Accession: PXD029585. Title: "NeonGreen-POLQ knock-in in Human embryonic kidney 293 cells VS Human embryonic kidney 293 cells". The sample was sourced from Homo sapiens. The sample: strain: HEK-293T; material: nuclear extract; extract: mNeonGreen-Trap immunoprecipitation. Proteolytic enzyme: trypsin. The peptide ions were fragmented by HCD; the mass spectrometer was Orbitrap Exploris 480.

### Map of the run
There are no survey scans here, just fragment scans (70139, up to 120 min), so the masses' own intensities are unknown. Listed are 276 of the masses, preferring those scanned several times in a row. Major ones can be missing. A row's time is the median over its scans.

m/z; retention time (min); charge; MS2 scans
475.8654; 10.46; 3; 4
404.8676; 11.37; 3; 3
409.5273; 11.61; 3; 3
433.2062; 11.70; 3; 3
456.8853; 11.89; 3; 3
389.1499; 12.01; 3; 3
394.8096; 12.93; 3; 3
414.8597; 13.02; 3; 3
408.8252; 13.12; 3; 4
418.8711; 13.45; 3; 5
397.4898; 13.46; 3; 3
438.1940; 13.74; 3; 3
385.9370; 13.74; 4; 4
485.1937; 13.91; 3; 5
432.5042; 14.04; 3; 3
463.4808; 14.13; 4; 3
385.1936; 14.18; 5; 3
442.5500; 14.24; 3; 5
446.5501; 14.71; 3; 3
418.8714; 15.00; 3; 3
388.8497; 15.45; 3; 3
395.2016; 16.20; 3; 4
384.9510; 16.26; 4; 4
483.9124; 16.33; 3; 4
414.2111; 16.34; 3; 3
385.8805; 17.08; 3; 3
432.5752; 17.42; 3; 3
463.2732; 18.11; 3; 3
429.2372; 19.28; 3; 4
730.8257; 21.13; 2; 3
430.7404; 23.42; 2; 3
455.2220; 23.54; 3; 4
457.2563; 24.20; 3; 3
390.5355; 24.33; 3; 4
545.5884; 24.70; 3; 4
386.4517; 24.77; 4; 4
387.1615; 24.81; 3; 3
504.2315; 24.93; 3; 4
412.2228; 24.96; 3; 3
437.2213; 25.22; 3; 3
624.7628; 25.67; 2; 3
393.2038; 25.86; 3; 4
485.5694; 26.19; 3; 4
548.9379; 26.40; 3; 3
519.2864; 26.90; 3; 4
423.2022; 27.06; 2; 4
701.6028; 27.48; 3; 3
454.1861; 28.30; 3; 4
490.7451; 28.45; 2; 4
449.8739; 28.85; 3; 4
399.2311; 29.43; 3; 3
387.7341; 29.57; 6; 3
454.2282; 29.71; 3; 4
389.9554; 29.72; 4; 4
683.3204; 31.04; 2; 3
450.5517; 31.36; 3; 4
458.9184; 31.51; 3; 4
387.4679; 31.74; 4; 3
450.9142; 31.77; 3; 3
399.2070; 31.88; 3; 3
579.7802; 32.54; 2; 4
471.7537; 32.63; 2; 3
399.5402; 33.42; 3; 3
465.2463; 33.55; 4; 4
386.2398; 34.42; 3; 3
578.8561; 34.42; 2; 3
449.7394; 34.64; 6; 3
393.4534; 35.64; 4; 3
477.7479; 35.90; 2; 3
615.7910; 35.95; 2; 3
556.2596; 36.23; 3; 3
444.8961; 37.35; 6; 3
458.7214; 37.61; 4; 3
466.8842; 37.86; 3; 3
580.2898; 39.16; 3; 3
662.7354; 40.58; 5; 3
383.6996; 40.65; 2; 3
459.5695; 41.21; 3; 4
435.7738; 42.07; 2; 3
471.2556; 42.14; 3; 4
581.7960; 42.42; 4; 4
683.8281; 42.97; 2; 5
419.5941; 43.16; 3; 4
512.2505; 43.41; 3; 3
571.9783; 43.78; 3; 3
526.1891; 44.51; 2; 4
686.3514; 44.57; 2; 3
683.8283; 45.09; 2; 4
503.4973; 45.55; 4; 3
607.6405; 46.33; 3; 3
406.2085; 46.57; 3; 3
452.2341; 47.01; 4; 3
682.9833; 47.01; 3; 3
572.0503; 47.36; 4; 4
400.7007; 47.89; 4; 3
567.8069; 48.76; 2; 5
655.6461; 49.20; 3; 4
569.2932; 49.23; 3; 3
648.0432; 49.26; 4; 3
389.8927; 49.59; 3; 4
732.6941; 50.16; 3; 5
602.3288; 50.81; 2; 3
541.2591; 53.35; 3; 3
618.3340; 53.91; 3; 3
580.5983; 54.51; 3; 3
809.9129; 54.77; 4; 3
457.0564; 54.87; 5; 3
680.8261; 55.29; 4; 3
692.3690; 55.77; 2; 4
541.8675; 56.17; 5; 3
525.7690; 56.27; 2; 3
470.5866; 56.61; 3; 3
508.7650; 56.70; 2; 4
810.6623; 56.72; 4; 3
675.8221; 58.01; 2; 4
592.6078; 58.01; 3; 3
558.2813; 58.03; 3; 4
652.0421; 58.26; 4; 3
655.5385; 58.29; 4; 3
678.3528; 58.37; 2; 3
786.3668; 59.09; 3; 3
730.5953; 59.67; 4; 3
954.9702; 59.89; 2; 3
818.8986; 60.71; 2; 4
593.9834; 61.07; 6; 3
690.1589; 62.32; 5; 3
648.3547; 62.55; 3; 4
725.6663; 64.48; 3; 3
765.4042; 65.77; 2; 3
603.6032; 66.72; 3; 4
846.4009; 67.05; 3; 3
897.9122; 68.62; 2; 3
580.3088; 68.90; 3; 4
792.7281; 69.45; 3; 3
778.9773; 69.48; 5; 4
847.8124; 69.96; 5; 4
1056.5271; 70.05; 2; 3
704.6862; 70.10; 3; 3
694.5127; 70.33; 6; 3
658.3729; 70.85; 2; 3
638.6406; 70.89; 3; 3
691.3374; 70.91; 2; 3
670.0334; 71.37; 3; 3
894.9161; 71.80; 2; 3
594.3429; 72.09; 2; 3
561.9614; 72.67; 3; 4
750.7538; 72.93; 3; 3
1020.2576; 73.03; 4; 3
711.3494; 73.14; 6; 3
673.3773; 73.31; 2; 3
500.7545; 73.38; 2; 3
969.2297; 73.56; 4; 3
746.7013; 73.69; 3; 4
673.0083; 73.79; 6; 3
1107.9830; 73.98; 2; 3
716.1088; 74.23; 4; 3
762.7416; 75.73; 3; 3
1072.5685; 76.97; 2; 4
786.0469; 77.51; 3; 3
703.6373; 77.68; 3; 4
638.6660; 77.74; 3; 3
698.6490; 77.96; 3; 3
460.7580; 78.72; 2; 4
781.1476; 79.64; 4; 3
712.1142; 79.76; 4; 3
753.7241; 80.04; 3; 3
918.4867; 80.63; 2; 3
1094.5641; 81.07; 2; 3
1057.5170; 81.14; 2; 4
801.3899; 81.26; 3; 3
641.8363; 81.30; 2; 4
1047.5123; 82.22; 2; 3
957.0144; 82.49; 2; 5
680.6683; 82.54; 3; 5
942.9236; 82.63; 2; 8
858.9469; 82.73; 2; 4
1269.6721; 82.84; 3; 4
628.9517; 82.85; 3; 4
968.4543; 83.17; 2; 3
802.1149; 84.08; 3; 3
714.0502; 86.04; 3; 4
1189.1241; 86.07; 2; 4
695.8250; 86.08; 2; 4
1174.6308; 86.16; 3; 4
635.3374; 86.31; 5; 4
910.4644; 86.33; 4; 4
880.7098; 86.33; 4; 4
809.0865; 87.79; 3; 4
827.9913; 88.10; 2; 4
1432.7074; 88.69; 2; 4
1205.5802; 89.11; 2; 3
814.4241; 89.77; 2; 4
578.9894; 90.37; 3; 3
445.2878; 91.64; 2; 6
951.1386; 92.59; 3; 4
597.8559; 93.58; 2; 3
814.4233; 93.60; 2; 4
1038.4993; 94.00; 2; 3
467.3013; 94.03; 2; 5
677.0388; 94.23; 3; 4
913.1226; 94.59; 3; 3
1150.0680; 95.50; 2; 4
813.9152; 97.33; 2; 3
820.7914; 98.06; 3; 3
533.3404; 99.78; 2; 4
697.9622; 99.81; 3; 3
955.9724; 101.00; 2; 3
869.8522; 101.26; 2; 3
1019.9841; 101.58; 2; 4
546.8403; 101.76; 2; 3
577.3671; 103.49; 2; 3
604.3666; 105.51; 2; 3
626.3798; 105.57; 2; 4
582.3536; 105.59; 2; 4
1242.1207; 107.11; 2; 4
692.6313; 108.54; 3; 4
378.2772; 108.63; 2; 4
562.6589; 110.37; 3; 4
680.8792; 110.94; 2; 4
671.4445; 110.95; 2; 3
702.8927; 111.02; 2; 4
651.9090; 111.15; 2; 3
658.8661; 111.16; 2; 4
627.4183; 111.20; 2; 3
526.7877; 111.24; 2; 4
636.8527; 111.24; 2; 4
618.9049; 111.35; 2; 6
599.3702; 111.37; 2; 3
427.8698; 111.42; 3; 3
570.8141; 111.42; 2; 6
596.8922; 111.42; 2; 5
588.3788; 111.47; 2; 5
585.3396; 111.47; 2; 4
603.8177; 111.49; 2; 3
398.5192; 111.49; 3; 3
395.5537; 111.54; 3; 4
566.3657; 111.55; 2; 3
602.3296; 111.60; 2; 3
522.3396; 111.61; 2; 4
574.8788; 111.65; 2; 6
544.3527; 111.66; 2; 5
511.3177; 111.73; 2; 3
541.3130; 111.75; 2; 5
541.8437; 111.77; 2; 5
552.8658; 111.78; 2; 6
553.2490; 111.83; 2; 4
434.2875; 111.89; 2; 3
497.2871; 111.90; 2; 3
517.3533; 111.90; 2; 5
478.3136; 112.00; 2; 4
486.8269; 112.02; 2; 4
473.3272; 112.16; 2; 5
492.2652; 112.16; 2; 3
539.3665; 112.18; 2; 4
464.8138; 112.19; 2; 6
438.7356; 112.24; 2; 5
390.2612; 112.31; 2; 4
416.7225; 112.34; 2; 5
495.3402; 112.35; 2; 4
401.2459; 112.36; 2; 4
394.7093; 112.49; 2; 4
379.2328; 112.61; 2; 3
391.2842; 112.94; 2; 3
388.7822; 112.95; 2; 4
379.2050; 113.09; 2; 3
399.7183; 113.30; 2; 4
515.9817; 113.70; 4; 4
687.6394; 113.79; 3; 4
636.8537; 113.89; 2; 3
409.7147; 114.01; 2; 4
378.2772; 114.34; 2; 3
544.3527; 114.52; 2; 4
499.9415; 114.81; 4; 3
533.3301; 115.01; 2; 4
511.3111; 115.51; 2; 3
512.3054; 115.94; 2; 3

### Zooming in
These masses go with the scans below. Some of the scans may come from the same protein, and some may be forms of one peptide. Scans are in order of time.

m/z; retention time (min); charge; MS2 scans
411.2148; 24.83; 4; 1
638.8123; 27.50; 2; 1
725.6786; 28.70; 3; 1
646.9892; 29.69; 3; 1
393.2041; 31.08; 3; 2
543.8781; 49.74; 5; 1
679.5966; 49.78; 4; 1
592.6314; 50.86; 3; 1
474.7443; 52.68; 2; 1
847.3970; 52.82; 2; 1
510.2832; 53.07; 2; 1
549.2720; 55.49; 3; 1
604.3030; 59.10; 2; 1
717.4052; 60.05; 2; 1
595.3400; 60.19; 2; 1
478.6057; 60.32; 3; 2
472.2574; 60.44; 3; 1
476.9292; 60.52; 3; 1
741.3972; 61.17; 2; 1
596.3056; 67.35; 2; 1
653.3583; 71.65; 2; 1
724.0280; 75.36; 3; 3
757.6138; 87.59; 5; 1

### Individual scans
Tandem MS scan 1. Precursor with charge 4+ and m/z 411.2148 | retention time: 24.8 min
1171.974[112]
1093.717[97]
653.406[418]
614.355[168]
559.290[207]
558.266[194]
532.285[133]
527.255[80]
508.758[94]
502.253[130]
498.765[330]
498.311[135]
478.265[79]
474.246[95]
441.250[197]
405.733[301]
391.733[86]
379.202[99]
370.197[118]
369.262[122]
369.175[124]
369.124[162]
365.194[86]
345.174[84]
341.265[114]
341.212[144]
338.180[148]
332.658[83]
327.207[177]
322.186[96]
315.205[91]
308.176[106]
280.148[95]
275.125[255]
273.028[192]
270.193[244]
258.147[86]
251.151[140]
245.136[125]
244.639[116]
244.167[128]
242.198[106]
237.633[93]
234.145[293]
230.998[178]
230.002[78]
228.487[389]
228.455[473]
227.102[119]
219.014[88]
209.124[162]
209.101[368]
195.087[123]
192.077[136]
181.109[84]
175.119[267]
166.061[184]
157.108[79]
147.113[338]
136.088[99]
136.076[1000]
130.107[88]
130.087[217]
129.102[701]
Ion assignments:
129.102  y1-H2O
130.087  y1-NH3
130.107  y1-H2O M+1
147.113  y1
157.108  b2^2+
244.167  y2
280.148  y5^2+
315.205  y3
341.212  b6^2+
405.733  b7^2+
441.250  b8^2+
498.765  b9^2+
559.290  y5
Putative peptide: RRPSALEADSPM(ox)APK
Conf.: high
From: Kinesin-like protein KIF18B (KIF18B, Q86Y91)

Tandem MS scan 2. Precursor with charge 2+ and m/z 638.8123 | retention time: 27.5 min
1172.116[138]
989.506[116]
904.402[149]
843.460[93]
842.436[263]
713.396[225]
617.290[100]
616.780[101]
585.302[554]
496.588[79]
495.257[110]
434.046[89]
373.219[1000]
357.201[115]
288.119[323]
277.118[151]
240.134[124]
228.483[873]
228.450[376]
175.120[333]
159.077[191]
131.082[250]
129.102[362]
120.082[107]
Ion assignments:
120.082  immonium F
131.082  a2
159.077  b2
175.120  y1
277.118  int EF
288.119  b3
357.201  y6^2+
373.219  y3
495.257  y8^2+
585.302  y5
713.396  y6
842.436  y7
904.402  b8
989.506  y8
Putative peptide: SAEFEKPDPTR
Conf.: high
From: Zinc finger CCHC domain-containing protein 17 (ZCCHC17, Q9NP64)

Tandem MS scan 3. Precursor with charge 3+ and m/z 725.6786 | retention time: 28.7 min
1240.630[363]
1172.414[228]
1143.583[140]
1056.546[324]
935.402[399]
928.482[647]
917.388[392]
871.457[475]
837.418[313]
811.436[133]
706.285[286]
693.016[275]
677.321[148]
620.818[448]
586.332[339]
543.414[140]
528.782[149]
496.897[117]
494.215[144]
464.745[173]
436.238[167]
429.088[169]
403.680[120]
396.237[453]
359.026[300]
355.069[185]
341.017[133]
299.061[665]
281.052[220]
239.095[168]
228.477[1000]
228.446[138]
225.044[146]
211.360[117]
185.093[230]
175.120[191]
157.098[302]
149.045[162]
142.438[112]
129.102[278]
Ion assignments:
157.098  int PS-CO
175.120  y1
185.093  int PS
239.095  b4-NH3^2+
396.237  b4-H3PO4
436.238  y8^2+
464.745  y9^2+
494.215  b4
528.782  y10^2+
586.332  y5
620.818  y12^2+
693.016  precursor-H3PO4^3+
706.285  b6
837.418  b8-H3PO4
871.457  y8
917.388  b8-H2O
928.482  y9
935.402  b8
1056.546  y10
1143.583  y11
1240.630  y12
Putative peptide: RGS(ph)LPDTQPSQGPSTPKGER
Conf.: fairly high
From: Kinesin-like protein KIF18B (KIF18B, Q86Y91)

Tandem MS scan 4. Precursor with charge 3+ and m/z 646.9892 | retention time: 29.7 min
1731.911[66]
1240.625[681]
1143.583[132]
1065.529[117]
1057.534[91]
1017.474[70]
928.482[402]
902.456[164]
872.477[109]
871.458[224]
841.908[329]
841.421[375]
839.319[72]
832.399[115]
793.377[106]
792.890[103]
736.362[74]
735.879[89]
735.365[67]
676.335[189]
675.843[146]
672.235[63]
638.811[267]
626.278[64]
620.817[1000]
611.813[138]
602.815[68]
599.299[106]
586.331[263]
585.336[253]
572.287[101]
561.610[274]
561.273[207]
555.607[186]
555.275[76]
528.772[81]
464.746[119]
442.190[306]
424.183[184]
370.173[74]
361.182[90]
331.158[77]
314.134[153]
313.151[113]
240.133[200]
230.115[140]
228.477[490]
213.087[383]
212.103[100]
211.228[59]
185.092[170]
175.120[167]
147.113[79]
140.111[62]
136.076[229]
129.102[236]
Relative to scan 3, this peptide measures about 236.07 Da lighter. Shared peaks include scan 3's y5, y8, y9, y9^2+, y10^2+, y11, y12 and y12^2+.
Ion assignments:
175.120  y1
185.092  int PS
212.103  int TQ-H2O
213.087  int PD
230.115  int TQ
240.133  b3-H2O
313.151  int QPS
314.134  int PDT
361.182  y3
370.173  int PSQG
442.190  int PDTQ
464.746  y9^2+
528.772  y10^2+
561.273  y16^3+
561.610  y16^3+ M+1
572.287  y11^2+
586.331  y5
611.813  y12-H2O^2+
620.817  y12^2+
626.278  int PDTQPS
675.843  y13-H2O^2+
676.335  y13-NH3^2+
735.365  y14^2+
792.890  y15^2+
832.399  y16-H2O^2+
841.421  y16^2+
871.458  y8
928.482  y9
1143.583  y11
1240.625  y12
Putative peptide: GSLPDTQPSQGPSTPKGER
Conf.: high
From: Kinesin-like protein KIF18B (KIF18B, Q86Y91)

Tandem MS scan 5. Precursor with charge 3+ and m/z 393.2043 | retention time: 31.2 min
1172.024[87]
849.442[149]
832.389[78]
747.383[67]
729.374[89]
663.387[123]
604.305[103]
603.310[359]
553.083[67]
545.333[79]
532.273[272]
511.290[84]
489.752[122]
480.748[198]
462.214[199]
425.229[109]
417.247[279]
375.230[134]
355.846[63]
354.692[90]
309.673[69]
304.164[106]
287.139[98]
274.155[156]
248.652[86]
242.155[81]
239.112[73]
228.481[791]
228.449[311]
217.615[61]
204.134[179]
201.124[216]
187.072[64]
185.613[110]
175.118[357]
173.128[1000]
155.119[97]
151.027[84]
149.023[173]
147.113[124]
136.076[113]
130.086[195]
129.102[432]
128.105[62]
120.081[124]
Ion assignments:
175.118  y1
287.139  y2-NH3
304.164  y2
417.247  y3
462.214  b4
532.273  y4
603.310  y5
Putative peptide: GRM(ox)TLADIER
Conf.: high
From: Electrogenic aspartate/glutamate antiporter SLC25A13, mitochondrial (SLC25A13, Q9UJS0)

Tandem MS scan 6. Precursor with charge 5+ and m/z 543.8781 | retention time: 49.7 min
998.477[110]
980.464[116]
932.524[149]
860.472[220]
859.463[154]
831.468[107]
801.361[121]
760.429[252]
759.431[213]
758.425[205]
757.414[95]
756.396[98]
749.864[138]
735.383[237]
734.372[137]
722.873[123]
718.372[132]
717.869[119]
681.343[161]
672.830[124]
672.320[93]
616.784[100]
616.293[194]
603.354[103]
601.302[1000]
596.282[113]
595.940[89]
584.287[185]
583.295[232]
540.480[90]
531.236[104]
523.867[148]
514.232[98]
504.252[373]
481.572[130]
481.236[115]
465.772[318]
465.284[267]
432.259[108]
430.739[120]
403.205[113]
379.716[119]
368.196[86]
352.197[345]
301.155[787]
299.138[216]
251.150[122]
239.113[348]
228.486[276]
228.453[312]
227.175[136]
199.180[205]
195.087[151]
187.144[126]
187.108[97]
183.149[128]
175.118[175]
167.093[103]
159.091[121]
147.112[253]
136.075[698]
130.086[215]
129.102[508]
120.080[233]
Ion assignments:
129.102  y1-H2O
130.086  y1-NH3
147.112  y1
159.091  immonium W
239.113  b2
432.259  y3
465.772  y8^2+
595.940  b16^3+
757.414  y6-NH3
831.468  y7
Putative peptide: THMSSCRVDKPSEIVDVGDKVWVK
Conf.: low
From: Zinc finger CCHC domain-containing protein 17 (ZCCHC17, Q9NP64), if the peptide is right
Apparently also in the isolation window: TIHLPEQLKEDGTLPTNNR, charge 4, m/z 544.79; its peaks: y1 175.118, b3 352.197, y3 403.205, y4 504.252, y5 601.302

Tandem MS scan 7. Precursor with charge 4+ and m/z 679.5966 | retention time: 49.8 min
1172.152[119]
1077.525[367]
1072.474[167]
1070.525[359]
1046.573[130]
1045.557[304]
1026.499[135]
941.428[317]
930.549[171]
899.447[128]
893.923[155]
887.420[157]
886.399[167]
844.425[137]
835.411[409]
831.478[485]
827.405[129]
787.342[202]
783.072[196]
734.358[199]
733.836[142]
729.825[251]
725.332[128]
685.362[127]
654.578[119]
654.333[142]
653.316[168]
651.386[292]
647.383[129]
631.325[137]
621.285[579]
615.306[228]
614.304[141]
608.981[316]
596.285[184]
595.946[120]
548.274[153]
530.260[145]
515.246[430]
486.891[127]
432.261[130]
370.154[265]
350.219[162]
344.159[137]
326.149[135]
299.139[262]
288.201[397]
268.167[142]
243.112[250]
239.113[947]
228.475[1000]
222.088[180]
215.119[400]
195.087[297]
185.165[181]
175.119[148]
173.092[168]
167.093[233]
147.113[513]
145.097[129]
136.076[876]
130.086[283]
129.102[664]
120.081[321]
Ion assignments:
129.102  y1-H2O
130.086  y1-NH3
147.113  y1
239.113  b2
370.154  b3
432.261  y3
486.891  b13^3+
595.946  b16^3+
596.285  b16^3+ M+1
654.333  y23^4+
654.578  y23^4+ M+1
685.362  y12-NH3^2+
729.825  b13^2+
831.478  y7
930.549  y8
1045.557  y9
Putative peptide: THMSSCRVDKPSEIVDVGDKVWVK
Conf.: fairly high
From: Zinc finger CCHC domain-containing protein 17 (ZCCHC17, Q9NP64)

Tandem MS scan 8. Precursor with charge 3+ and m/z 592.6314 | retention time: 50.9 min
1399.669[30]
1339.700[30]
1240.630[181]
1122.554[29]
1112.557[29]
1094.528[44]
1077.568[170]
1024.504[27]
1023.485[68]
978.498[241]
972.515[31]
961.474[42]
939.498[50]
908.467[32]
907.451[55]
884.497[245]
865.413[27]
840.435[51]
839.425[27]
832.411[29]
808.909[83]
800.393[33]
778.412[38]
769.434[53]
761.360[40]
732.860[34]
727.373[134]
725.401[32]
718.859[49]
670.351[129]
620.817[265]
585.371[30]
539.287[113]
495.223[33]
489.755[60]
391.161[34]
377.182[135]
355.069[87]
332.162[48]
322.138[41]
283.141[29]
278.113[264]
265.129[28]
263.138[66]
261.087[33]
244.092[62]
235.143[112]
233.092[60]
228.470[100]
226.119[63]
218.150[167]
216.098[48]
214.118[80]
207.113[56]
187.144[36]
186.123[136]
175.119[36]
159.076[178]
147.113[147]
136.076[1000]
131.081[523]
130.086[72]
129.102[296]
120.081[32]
Ion assignments:
120.081  immonium F
129.102  y1-H2O
130.086  y1-NH3
131.081  a2
136.076  immonium Y
147.113  y1
159.076  b2
186.123  int NV-CO
214.118  int NV
218.150  y2
235.143  int VY-CO
263.138  int VY
278.113  int YN
322.138  b3
377.182  int YNV
489.755  y8^2+
539.287  y9^2+
620.817  y10^2+
670.351  y11^2+
718.859  y12-NH3^2+
727.373  y12^2+
778.412  y6
800.393  y13-NH3^2+
808.909  y13^2+
907.451  y7
961.474  y8-NH3
978.498  y8
1077.568  y9
1240.630  y10
1339.700  y11
Putative peptide: SAYNVYVAERFQEAK selected as M+1
Conf.: fairly high
From: Transcription factor A, mitochondrial (TFAM, Q00059)

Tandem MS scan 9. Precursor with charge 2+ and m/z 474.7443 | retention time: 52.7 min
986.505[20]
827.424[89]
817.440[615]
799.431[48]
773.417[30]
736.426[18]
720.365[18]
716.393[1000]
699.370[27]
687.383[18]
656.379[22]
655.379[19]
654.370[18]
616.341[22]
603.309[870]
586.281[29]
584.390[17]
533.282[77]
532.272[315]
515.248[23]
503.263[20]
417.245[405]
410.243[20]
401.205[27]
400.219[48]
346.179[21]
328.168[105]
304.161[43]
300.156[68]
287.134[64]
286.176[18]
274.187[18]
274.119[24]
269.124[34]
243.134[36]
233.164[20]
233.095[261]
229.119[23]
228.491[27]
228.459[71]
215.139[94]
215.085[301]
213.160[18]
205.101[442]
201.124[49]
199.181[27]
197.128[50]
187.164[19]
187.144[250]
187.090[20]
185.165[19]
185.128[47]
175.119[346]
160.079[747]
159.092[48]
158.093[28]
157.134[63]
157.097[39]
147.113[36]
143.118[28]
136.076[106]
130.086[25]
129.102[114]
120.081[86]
Against scan 5, the neutral mass is about 229.12 Da lighter. Shared peaks include that scan's y1, y2, y3, y4 and y5. Moved by the same mass: that scan's b4 to 233.095 (b2 here).
Ion assignments:
157.134  int LA-CO
158.093  y1-NH3
175.119  y1
185.128  int LA
187.144  int TL-CO
197.128  int TL-H2O
201.124  int DI-CO
205.101  a2
215.085  b2-H2O
215.139  int TL
229.119  int DI
233.095  b2
243.134  int IE
286.176  int TLA
287.134  y2-NH3
300.156  int LAD
304.161  y2
328.168  b3-H2O
346.179  b3
400.219  y3-NH3
401.205  int TLAD
417.245  y3
515.248  y4-NH3
532.272  y4
586.281  y5-NH3
603.309  y5
699.370  y6-NH3
716.393  y6
799.431  y7-H2O
817.440  y7
Putative peptide: MTLADIER
Conf.: high
From: Electrogenic aspartate/glutamate antiporter SLC25A13, mitochondrial (SLC25A13, Q9UJS0)

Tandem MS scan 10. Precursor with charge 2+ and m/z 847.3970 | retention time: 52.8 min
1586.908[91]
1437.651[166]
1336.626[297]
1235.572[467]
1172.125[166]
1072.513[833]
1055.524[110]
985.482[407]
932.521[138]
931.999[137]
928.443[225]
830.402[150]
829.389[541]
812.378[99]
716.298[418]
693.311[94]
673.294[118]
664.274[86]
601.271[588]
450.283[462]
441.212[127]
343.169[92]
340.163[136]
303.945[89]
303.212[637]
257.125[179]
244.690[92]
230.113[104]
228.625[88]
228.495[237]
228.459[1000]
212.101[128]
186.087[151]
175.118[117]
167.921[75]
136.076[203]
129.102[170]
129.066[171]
Ion assignments:
129.066  b2
129.102  y1-H2O
136.076  immonium Y
186.087  int GQ
212.101  int QT-H2O
230.113  int QT
257.125  b3
303.212  y2
340.163  b4-H2O
441.212  b5-H2O
450.283  y3
601.271  y4
716.298  y5
829.389  y6
928.443  y7
985.482  y8
1072.513  y9
1235.572  y10
1336.626  y11
1437.651  y12
Putative peptide: AGQTTYSGVIDC(triox)FRK
Conf.: fairly high
From: Electrogenic aspartate/glutamate antiporter SLC25A13, mitochondrial (SLC25A13, Q9UJS0) (or a close relative)

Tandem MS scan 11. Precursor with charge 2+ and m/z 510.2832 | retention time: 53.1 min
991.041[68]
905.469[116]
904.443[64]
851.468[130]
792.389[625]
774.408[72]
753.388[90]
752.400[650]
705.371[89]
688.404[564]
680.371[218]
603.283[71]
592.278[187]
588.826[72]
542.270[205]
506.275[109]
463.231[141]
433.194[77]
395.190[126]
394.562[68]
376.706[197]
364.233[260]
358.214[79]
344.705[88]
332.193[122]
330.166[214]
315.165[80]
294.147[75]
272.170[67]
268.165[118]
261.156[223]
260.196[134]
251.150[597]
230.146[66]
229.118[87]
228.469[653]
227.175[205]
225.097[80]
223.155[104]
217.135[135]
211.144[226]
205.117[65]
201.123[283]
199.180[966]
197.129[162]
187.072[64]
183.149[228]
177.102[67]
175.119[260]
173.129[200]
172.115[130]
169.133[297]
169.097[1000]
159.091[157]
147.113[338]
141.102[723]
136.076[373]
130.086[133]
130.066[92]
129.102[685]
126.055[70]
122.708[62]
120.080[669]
Ion assignments:
120.080  immonium F
129.102  y1-H2O
130.086  y1-NH3
141.102  a2
147.113  y1
169.097  b2
268.165  b3
294.147  y2
344.705  y6-CH4SO^2+
358.214  int PLF
376.706  y6^2+
688.404  y6-CH4SO
752.400  y6
851.468  y7
Putative peptide: APVPLFTM(ox)K
Conf.: high
From: Kinesin-like protein KIF18B (KIF18B, Q86Y91)

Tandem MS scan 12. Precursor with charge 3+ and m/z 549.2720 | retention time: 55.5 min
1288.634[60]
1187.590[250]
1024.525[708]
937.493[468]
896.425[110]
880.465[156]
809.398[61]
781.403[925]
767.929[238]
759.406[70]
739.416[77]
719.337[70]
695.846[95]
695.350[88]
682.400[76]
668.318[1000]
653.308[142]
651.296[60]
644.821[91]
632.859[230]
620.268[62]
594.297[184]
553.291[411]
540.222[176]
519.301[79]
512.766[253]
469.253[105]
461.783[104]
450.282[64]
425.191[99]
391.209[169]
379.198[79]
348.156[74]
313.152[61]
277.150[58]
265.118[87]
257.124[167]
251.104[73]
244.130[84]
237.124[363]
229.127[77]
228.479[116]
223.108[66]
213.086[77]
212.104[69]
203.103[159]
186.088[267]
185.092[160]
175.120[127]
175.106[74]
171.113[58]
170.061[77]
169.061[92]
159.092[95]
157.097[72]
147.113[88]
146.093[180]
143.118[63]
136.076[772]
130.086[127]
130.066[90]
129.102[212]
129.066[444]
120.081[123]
Against scan 10, the neutral mass is about 47.99 Da lighter. Shared peaks include scan 10's b2, b3 and y3. Moved by the same mass: that scan's y4 to 553.291, y5 to 668.318, y6 to 781.403, y7 to 880.465, y8 to 937.493.
Ion assignments:
120.081  immonium F
129.066  b2
129.102  y1-H2O
130.086  y1-NH3
136.076  immonium Y
147.113  y1
157.097  int GV
175.106  int TT-CO
185.092  int TT-H2O
186.088  int GQ
203.103  int TT
223.108  int YS-CO
229.127  a3
237.124  int TY-CO
244.130  int SGV
251.104  int YS
257.124  b3
265.118  int TY
277.150  y4^2+
391.209  y6^2+
450.282  y3
469.253  y8^2+
512.766  y9^2+
553.291  y4
594.297  y10^2+
644.821  y11^2+
651.296  y5-NH3
668.318  y5
695.350  y12^2+
695.846  y12^2+ M+1
781.403  y6
880.465  y7
937.493  y8
1024.525  y9
1187.590  y10
1288.634  y11
Putative peptide: AGQTTYSGVIDCFRK
Conf.: high
From: Electrogenic aspartate/glutamate antiporter SLC25A13, mitochondrial (SLC25A13, Q9UJS0) (or a close relative)

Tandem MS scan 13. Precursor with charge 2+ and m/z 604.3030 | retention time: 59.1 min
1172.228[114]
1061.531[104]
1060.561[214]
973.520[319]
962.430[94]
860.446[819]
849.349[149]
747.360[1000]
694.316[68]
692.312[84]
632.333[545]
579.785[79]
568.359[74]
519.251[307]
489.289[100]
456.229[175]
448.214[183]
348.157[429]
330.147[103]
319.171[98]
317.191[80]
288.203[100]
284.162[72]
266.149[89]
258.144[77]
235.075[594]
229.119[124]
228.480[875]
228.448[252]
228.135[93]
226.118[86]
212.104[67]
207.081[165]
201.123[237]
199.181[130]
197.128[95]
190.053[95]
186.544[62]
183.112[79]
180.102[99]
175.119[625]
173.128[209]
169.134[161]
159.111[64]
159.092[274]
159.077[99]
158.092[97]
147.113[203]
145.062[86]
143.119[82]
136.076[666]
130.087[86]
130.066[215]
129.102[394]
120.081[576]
Ion assignments:
145.062  int GS
158.092  y1-NH3
173.128  int SL-CO
175.119  y1
183.112  int SL-H2O
201.123  int SL
207.081  a2
229.119  int ID
235.075  b2
284.162  b3-CH4SO
330.147  b3-H2O
348.157  b3
448.214  y4
519.251  y5
632.333  y6
747.360  y7
860.446  y8
1060.561  y10
Putative peptide: M(ox)SLIDLAGSER
Conf.: high
From: Kinesin-like protein KIF18B (KIF18B, Q86Y91) (or a close relative)

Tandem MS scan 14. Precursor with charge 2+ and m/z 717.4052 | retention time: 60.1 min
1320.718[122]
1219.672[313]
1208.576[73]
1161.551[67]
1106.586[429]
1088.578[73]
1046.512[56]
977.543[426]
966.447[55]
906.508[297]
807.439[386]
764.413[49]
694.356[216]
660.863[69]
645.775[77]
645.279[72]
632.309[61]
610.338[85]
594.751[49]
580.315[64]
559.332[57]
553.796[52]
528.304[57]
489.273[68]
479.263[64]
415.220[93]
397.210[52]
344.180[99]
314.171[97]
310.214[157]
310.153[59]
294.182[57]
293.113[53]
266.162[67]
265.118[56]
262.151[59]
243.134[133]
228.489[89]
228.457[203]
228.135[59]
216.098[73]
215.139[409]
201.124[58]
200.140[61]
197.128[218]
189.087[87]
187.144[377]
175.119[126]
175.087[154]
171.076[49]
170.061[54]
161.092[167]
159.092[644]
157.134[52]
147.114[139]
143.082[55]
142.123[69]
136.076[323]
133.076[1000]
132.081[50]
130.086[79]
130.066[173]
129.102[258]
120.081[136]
Ion assignments:
129.102  y1-H2O
130.086  y1-NH3
147.114  y1
187.144  a2
197.128  b2-H2O
200.140  int LN-CO
215.139  b2
216.098  int NT
228.135  int LN
243.134  int LE
310.214  b3-H2O
314.171  int LEA
344.180  int TLE
415.220  int TLEA
479.263  y4
489.273  y9^2+
528.304  b5
553.796  y10^2+
580.315  y5
610.338  y11^2+
660.863  y12^2+
694.356  y6
807.439  y7
906.508  y8
977.543  y9
1088.578  y10-H2O
1106.586  y10
1219.672  y11
1320.718  y12
Putative peptide: ITLEAVLNTTCKK
Conf.: high
From: Zinc finger CCHC domain-containing protein 17 (ZCCHC17, Q9NP64)

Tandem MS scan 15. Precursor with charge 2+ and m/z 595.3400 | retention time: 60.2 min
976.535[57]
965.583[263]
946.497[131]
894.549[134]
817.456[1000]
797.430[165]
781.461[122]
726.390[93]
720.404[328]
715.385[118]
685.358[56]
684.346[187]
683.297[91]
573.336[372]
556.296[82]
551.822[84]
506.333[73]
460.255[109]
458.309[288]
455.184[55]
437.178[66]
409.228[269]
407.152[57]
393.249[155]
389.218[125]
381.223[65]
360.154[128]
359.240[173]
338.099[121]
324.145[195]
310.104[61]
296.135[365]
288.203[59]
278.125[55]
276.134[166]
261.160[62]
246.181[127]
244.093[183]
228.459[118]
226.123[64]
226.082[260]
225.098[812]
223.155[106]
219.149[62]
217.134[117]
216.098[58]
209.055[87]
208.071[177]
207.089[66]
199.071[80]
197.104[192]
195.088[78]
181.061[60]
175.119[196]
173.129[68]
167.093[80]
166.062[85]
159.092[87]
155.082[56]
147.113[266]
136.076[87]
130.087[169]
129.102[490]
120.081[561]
Ion assignments:
120.081  immonium F
129.102  y1-H2O
130.087  y1-NH3
147.113  y1
197.104  a2
207.089  b2-H2O
225.098  b2
246.181  y2
278.125  b3-H2O
296.135  b3
389.218  int IFQ
393.249  y3
460.255  int AIFQ
506.333  y4
551.822  y9^2+
684.346  b6
781.461  y6
797.430  b7
894.549  y7
965.583  y8
Putative peptide: SHAIFQIFVK
Conf.: high
From: Kinesin-like protein KIF18B (KIF18B, Q86Y91)
Apparently also in the isolation window: HWMLDKLTGVFAPRPSTGPHK, charge 4, m/z 594.57; its peaks: b2 324.145, y3 381.223, b3 455.184, b5 683.297, y9 976.535

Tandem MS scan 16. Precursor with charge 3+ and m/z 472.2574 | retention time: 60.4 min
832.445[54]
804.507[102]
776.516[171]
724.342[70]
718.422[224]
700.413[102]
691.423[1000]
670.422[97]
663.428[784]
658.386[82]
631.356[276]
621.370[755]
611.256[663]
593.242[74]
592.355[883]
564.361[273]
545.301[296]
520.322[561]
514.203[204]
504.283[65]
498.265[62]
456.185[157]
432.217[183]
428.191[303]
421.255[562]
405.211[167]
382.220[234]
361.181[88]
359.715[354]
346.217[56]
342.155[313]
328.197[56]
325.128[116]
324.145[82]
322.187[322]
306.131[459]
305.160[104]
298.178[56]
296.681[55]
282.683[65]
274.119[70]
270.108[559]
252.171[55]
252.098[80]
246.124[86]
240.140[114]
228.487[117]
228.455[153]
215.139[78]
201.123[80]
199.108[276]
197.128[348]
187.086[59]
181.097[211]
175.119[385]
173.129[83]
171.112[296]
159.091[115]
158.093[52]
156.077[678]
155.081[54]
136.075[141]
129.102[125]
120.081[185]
Ion assignments:
156.077  y1
159.091  immonium W
240.140  b5^2+
270.108  int PGD
296.681  b6^2+
306.131  y5^2+
324.145  y2-H2O
342.155  y2
346.217  b7^2+
382.220  b4
456.185  int PGDW
514.203  y4
564.361  a6
592.355  b6
593.242  y5-H2O
611.256  y5
663.428  a7
691.423  b7
724.342  y6
776.516  a8
804.507  b8
Putative peptide: RPAGPLVLPGDWH
Conf.: high
From: a variant or close relative of Kinesin-like protein KIF18B (KIF18B, Q86Y91)

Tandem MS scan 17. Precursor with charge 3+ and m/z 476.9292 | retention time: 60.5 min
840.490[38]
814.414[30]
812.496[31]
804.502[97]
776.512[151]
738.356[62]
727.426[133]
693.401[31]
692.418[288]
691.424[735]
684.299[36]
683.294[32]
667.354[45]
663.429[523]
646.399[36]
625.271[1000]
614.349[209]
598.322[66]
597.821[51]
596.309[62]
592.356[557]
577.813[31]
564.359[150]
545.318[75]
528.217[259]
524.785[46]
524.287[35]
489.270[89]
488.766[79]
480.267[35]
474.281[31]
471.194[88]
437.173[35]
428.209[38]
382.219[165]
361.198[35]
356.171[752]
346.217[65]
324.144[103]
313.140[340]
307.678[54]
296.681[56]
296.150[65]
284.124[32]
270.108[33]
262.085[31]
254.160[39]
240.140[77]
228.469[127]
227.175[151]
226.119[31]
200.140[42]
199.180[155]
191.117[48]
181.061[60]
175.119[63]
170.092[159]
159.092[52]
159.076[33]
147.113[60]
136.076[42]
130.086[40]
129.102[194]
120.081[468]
Ion assignments: nothing assigned
Putative peptide: unknown

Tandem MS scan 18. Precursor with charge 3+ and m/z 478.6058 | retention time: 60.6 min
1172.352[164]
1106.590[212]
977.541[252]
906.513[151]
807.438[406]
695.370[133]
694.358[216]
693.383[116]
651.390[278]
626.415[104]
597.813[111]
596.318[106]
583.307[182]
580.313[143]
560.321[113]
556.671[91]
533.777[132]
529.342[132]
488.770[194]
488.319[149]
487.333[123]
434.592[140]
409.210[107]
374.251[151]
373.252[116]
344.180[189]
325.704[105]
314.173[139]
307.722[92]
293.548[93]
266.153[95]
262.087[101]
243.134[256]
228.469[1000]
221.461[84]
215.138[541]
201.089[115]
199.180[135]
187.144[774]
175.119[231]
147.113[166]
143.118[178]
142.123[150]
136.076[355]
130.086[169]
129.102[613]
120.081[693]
Same neutral mass as scan 14, in a different charge state. Recurring here: scan 14's b2, y1, y5, y6, y7, y8, y9 and y10.
Ion assignments:
129.102  y1-H2O
130.086  y1-NH3
147.113  y1
187.144  a2
215.138  b2
314.173  int LEA
344.180  int TLE
580.313  y5
694.358  y6
807.438  y7
906.513  y8
977.541  y9
1106.590  y10
Putative peptide: ITLEAVLNTTCKK
Conf.: high
From: Zinc finger CCHC domain-containing protein 17 (ZCCHC17, Q9NP64)

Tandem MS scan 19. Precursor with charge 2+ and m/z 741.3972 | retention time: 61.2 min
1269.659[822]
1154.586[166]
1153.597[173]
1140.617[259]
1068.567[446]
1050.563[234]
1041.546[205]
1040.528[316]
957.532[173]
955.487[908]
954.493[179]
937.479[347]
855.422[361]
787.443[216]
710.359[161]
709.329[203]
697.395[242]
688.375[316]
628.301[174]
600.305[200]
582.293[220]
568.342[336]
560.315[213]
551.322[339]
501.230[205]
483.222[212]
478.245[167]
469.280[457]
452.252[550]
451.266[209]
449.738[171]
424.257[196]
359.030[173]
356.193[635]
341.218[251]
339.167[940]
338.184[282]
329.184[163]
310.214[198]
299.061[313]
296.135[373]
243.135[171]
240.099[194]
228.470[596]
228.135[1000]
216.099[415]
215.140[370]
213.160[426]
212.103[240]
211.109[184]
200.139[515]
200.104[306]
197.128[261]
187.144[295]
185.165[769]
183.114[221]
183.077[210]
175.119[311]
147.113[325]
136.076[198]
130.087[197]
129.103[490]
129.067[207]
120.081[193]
Ion assignments:
129.103  y1-H2O
130.087  y1-NH3
147.113  y1
187.144  a2
197.128  b2-H2O
215.140  b2
310.214  b3-H2O
628.301  y5
855.422  y7
937.479  y8-NH3
954.493  y8
1154.586  y10
Putative peptide: ITLEAVLNTTC(triox)KK
Conf.: very low
From: Zinc finger CCHC domain-containing protein 17 (ZCCHC17, Q9NP64), if the peptide is right

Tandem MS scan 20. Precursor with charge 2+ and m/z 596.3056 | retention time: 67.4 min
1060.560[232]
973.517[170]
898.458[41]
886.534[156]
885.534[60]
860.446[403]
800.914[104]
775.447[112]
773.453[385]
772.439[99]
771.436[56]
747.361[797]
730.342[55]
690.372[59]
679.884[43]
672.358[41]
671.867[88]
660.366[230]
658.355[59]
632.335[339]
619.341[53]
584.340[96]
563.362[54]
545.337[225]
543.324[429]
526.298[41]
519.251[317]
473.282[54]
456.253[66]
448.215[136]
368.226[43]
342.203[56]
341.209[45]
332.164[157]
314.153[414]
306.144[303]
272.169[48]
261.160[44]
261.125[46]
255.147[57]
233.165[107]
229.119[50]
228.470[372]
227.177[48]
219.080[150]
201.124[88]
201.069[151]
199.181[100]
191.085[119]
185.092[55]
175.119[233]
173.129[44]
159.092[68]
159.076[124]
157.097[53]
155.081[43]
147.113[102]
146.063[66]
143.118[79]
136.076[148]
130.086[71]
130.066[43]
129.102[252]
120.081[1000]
Against scan 13, this peptide measures about 15.99 Da lighter. The peaks in common include scan 13's y1, y4, y5, y6, y7, y8 and y10. Shifted by that mass: scan 13's b2 to 219.080, b3 to 332.164.
Ion assignments:
175.119  y1
191.085  a2
201.069  b2-H2O
219.080  b2
314.153  b3-H2O
332.164  b3
342.203  int LID
448.215  y4
519.251  y5
632.335  y6
730.342  y7-NH3
747.361  y7
860.446  y8
1060.560  y10
Putative peptide: MSLIDLAGSER
Conf.: high
From: Kinesin-like protein KIF18B (KIF18B, Q86Y91) (or a close relative)

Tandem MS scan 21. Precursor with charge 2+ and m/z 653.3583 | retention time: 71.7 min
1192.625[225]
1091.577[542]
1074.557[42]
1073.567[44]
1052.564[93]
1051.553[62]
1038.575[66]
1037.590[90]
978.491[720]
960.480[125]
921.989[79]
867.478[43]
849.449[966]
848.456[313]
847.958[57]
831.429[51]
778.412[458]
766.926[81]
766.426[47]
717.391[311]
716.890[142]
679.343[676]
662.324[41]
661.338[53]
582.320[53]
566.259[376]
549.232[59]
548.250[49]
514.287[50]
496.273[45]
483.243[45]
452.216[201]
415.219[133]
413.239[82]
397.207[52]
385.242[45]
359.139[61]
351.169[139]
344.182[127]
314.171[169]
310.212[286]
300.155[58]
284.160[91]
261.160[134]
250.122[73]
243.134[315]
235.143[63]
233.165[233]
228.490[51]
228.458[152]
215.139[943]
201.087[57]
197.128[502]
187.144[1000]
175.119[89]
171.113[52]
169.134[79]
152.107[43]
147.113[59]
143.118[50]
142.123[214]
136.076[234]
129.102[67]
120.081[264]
Compared with scan 18, this peptide measures about 128.09 Da lighter. The peaks in common include that scan's b2 and y1. Shifted by that mass: that scan's y5 to 452.216 (y4 here), y6 to 566.259 (y5 here), y7 to 679.343 (y6 here), y8 to 778.412 (y7 here), y9 to 849.449 (y8 here).
Ion assignments:
129.102  y1-H2O
143.118  int AV-CO
147.113  y1
171.113  int AV
187.144  a2
197.128  b2-H2O
201.087  int EA
215.139  b2
243.134  int LE
250.122  y2
300.155  int EAV
310.212  b3-H2O
314.171  int LEA
344.182  int TLE
351.169  y3
413.239  int LEAV
415.219  int TLEA
452.216  y4
548.250  y5-H2O
549.232  y5-NH3
566.259  y5
661.338  y6-H2O
662.324  y6-NH3
679.343  y6
778.412  y7
849.449  y8
960.480  y9-H2O
978.491  y9
1038.575  b10-H2O
1073.567  y10-H2O
1074.557  y10-NH3
1091.577  y10
1192.625  y11
Putative peptide: ITLEAVLNTTCK
Conf.: high
From: Zinc finger CCHC domain-containing protein 17 (ZCCHC17, Q9NP64)

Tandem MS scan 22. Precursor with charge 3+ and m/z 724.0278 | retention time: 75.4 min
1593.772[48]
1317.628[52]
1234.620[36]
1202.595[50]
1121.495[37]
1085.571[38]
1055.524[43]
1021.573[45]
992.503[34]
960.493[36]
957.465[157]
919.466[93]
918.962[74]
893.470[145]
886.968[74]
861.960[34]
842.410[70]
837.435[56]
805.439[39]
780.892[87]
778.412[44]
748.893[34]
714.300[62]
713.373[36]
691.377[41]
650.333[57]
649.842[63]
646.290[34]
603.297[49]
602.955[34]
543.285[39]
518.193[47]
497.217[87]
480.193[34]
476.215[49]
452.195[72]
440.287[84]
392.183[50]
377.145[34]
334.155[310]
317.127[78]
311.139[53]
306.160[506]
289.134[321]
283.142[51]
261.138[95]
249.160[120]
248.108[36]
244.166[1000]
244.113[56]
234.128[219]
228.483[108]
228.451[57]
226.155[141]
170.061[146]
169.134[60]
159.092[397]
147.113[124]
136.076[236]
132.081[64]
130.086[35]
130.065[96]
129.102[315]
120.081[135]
Ion assignments:
120.081  immonium F
129.102  y1-H2O
130.086  y1-NH3
136.076  immonium Y
147.113  y1
159.092  immonium W
226.155  y2-H2O
244.166  y2
283.142  int FY-CO
306.160  a2
311.139  int FY
334.155  b2
377.145  int DFGG
392.183  int YID
440.287  y4
497.217  b3
518.193  int PM(ox)GSE
543.285  y10^2+
649.842  y13^2+
713.373  y7
748.893  y15-CH4SO^2+
780.892  y15^2+
837.435  y16^2+
842.410  y8-H2O
886.968  y17-CH4SO^2+
893.470  y9-CH4SO
918.962  y17^2+
919.466  y17^2+ M+1
957.465  y9
960.493  y18-CH4SO^2+
992.503  y18^2+
1021.573  y10-CH4SO
1085.571  y10
Putative peptide: WFYIDFGGVKPM(ox)GSEPVPK
Conf.: high
From: Electrogenic aspartate/glutamate antiporter SLC25A13, mitochondrial (SLC25A13, Q9UJS0)

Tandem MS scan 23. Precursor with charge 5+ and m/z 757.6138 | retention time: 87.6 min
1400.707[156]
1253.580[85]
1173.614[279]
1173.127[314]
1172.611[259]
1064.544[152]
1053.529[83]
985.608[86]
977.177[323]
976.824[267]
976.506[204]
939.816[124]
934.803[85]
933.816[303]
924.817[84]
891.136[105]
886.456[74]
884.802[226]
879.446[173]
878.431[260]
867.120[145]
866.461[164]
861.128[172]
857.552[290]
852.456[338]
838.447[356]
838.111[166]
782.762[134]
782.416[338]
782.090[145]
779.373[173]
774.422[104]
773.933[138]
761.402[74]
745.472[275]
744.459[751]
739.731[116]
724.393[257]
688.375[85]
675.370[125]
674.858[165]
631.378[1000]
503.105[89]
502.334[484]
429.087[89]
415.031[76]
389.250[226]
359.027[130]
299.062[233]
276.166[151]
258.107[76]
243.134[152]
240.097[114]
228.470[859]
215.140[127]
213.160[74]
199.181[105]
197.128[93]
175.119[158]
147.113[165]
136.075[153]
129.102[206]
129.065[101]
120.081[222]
Ion assignments:
120.081  immonium F
175.119  y1
197.128  int LT-H2O
215.140  int LT
240.097  int EQ-H2O
243.134  int LE
258.107  int EQ
276.166  y2
389.250  y3
502.334  y4
631.378  y5
674.858  b13^2+
724.393  b14^2+
744.459  y6
773.933  b15^2+
782.090  b22^3+
838.111  b24^3+
838.447  b24^3+ M+1
852.456  b8
857.552  y7
866.461  b17^2+
867.120  b25^3+
933.816  b27^3+
976.506  b28^3+
985.608  y8
1064.544  b10
1172.611  b22^2+
Putative peptide: GPLAIREDPDKGVVVQGLSFHQPASAEQLLEILTR
Conf.: high
From: Kinesin-like protein KIF18B (KIF18B, Q86Y91)

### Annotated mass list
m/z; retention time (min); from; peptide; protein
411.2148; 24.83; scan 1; RRPSALEADSPM(ox)APK; KIF18B
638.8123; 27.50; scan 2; SAEFEKPDPTR; ZCCHC17
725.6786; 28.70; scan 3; RGS(ph)LPDTQPSQGPSTPKGER; KIF18B
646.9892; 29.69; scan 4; GSLPDTQPSQGPSTPKGER; KIF18B
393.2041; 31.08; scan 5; GRM(ox)TLADIER; SLC25A13
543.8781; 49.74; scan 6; THMSSCRVDKPSEIVDVGDKVWVK (uncertain); ZCCHC17, if the peptide is right
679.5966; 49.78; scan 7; THMSSCRVDKPSEIVDVGDKVWVK; ZCCHC17
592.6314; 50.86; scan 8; SAYNVYVAERFQEAK selected as M+1; TFAM
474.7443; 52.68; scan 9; MTLADIER; SLC25A13
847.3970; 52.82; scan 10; AGQTTYSGVIDC(triox)FRK; SLC25A13 (or a close relative)
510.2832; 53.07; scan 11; APVPLFTM(ox)K; KIF18B
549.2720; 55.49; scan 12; AGQTTYSGVIDCFRK; SLC25A13 (or a close relative)
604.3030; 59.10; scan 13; M(ox)SLIDLAGSER; KIF18B (or a close relative)
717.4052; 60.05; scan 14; ITLEAVLNTTCKK; ZCCHC17
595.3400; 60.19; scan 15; SHAIFQIFVK; KIF18B
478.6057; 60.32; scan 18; ITLEAVLNTTCKK; ZCCHC17
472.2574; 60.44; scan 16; RPAGPLVLPGDWH; a variant or close relative of KIF18B
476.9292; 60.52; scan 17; no label; -
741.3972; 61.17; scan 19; ITLEAVLNTTC(triox)KK (only a guess); ZCCHC17, if the peptide is right
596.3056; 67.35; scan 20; MSLIDLAGSER; KIF18B (or a close relative)
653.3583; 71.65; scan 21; ITLEAVLNTTCK; ZCCHC17
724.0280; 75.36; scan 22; WFYIDFGGVKPM(ox)GSEPVPK; SLC25A13
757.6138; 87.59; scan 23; GPLAIREDPDKGVVVQGLSFHQPASAEQLLEILTR; KIF18B

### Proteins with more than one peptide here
- Scans 1, 3, 4, 11, 13, 15, 16, 20 and 23: 8 peptides of Kinesin-like protein KIF18B (KIF18B, Q86Y91) or of its close relatives.
- Scans 2, 7, 14, 18 and 21: 4 peptides of Zinc finger CCHC domain-containing protein 17 (ZCCHC17, Q9NP64). These scans cover residues 47-70, 123-135 and 170-180 of its 241 residues. Scans 6 and 19 may belong here too.
- Scans 5, 9, 10, 12 and 22: 4 peptides of Electrogenic aspartate/glutamate antiporter SLC25A13, mitochondrial (SLC25A13, Q9UJS0). These scans cover residues 283-292, 554-568 and 606-624 of its 675 residues. 1 of the peptides could also come from a close relative.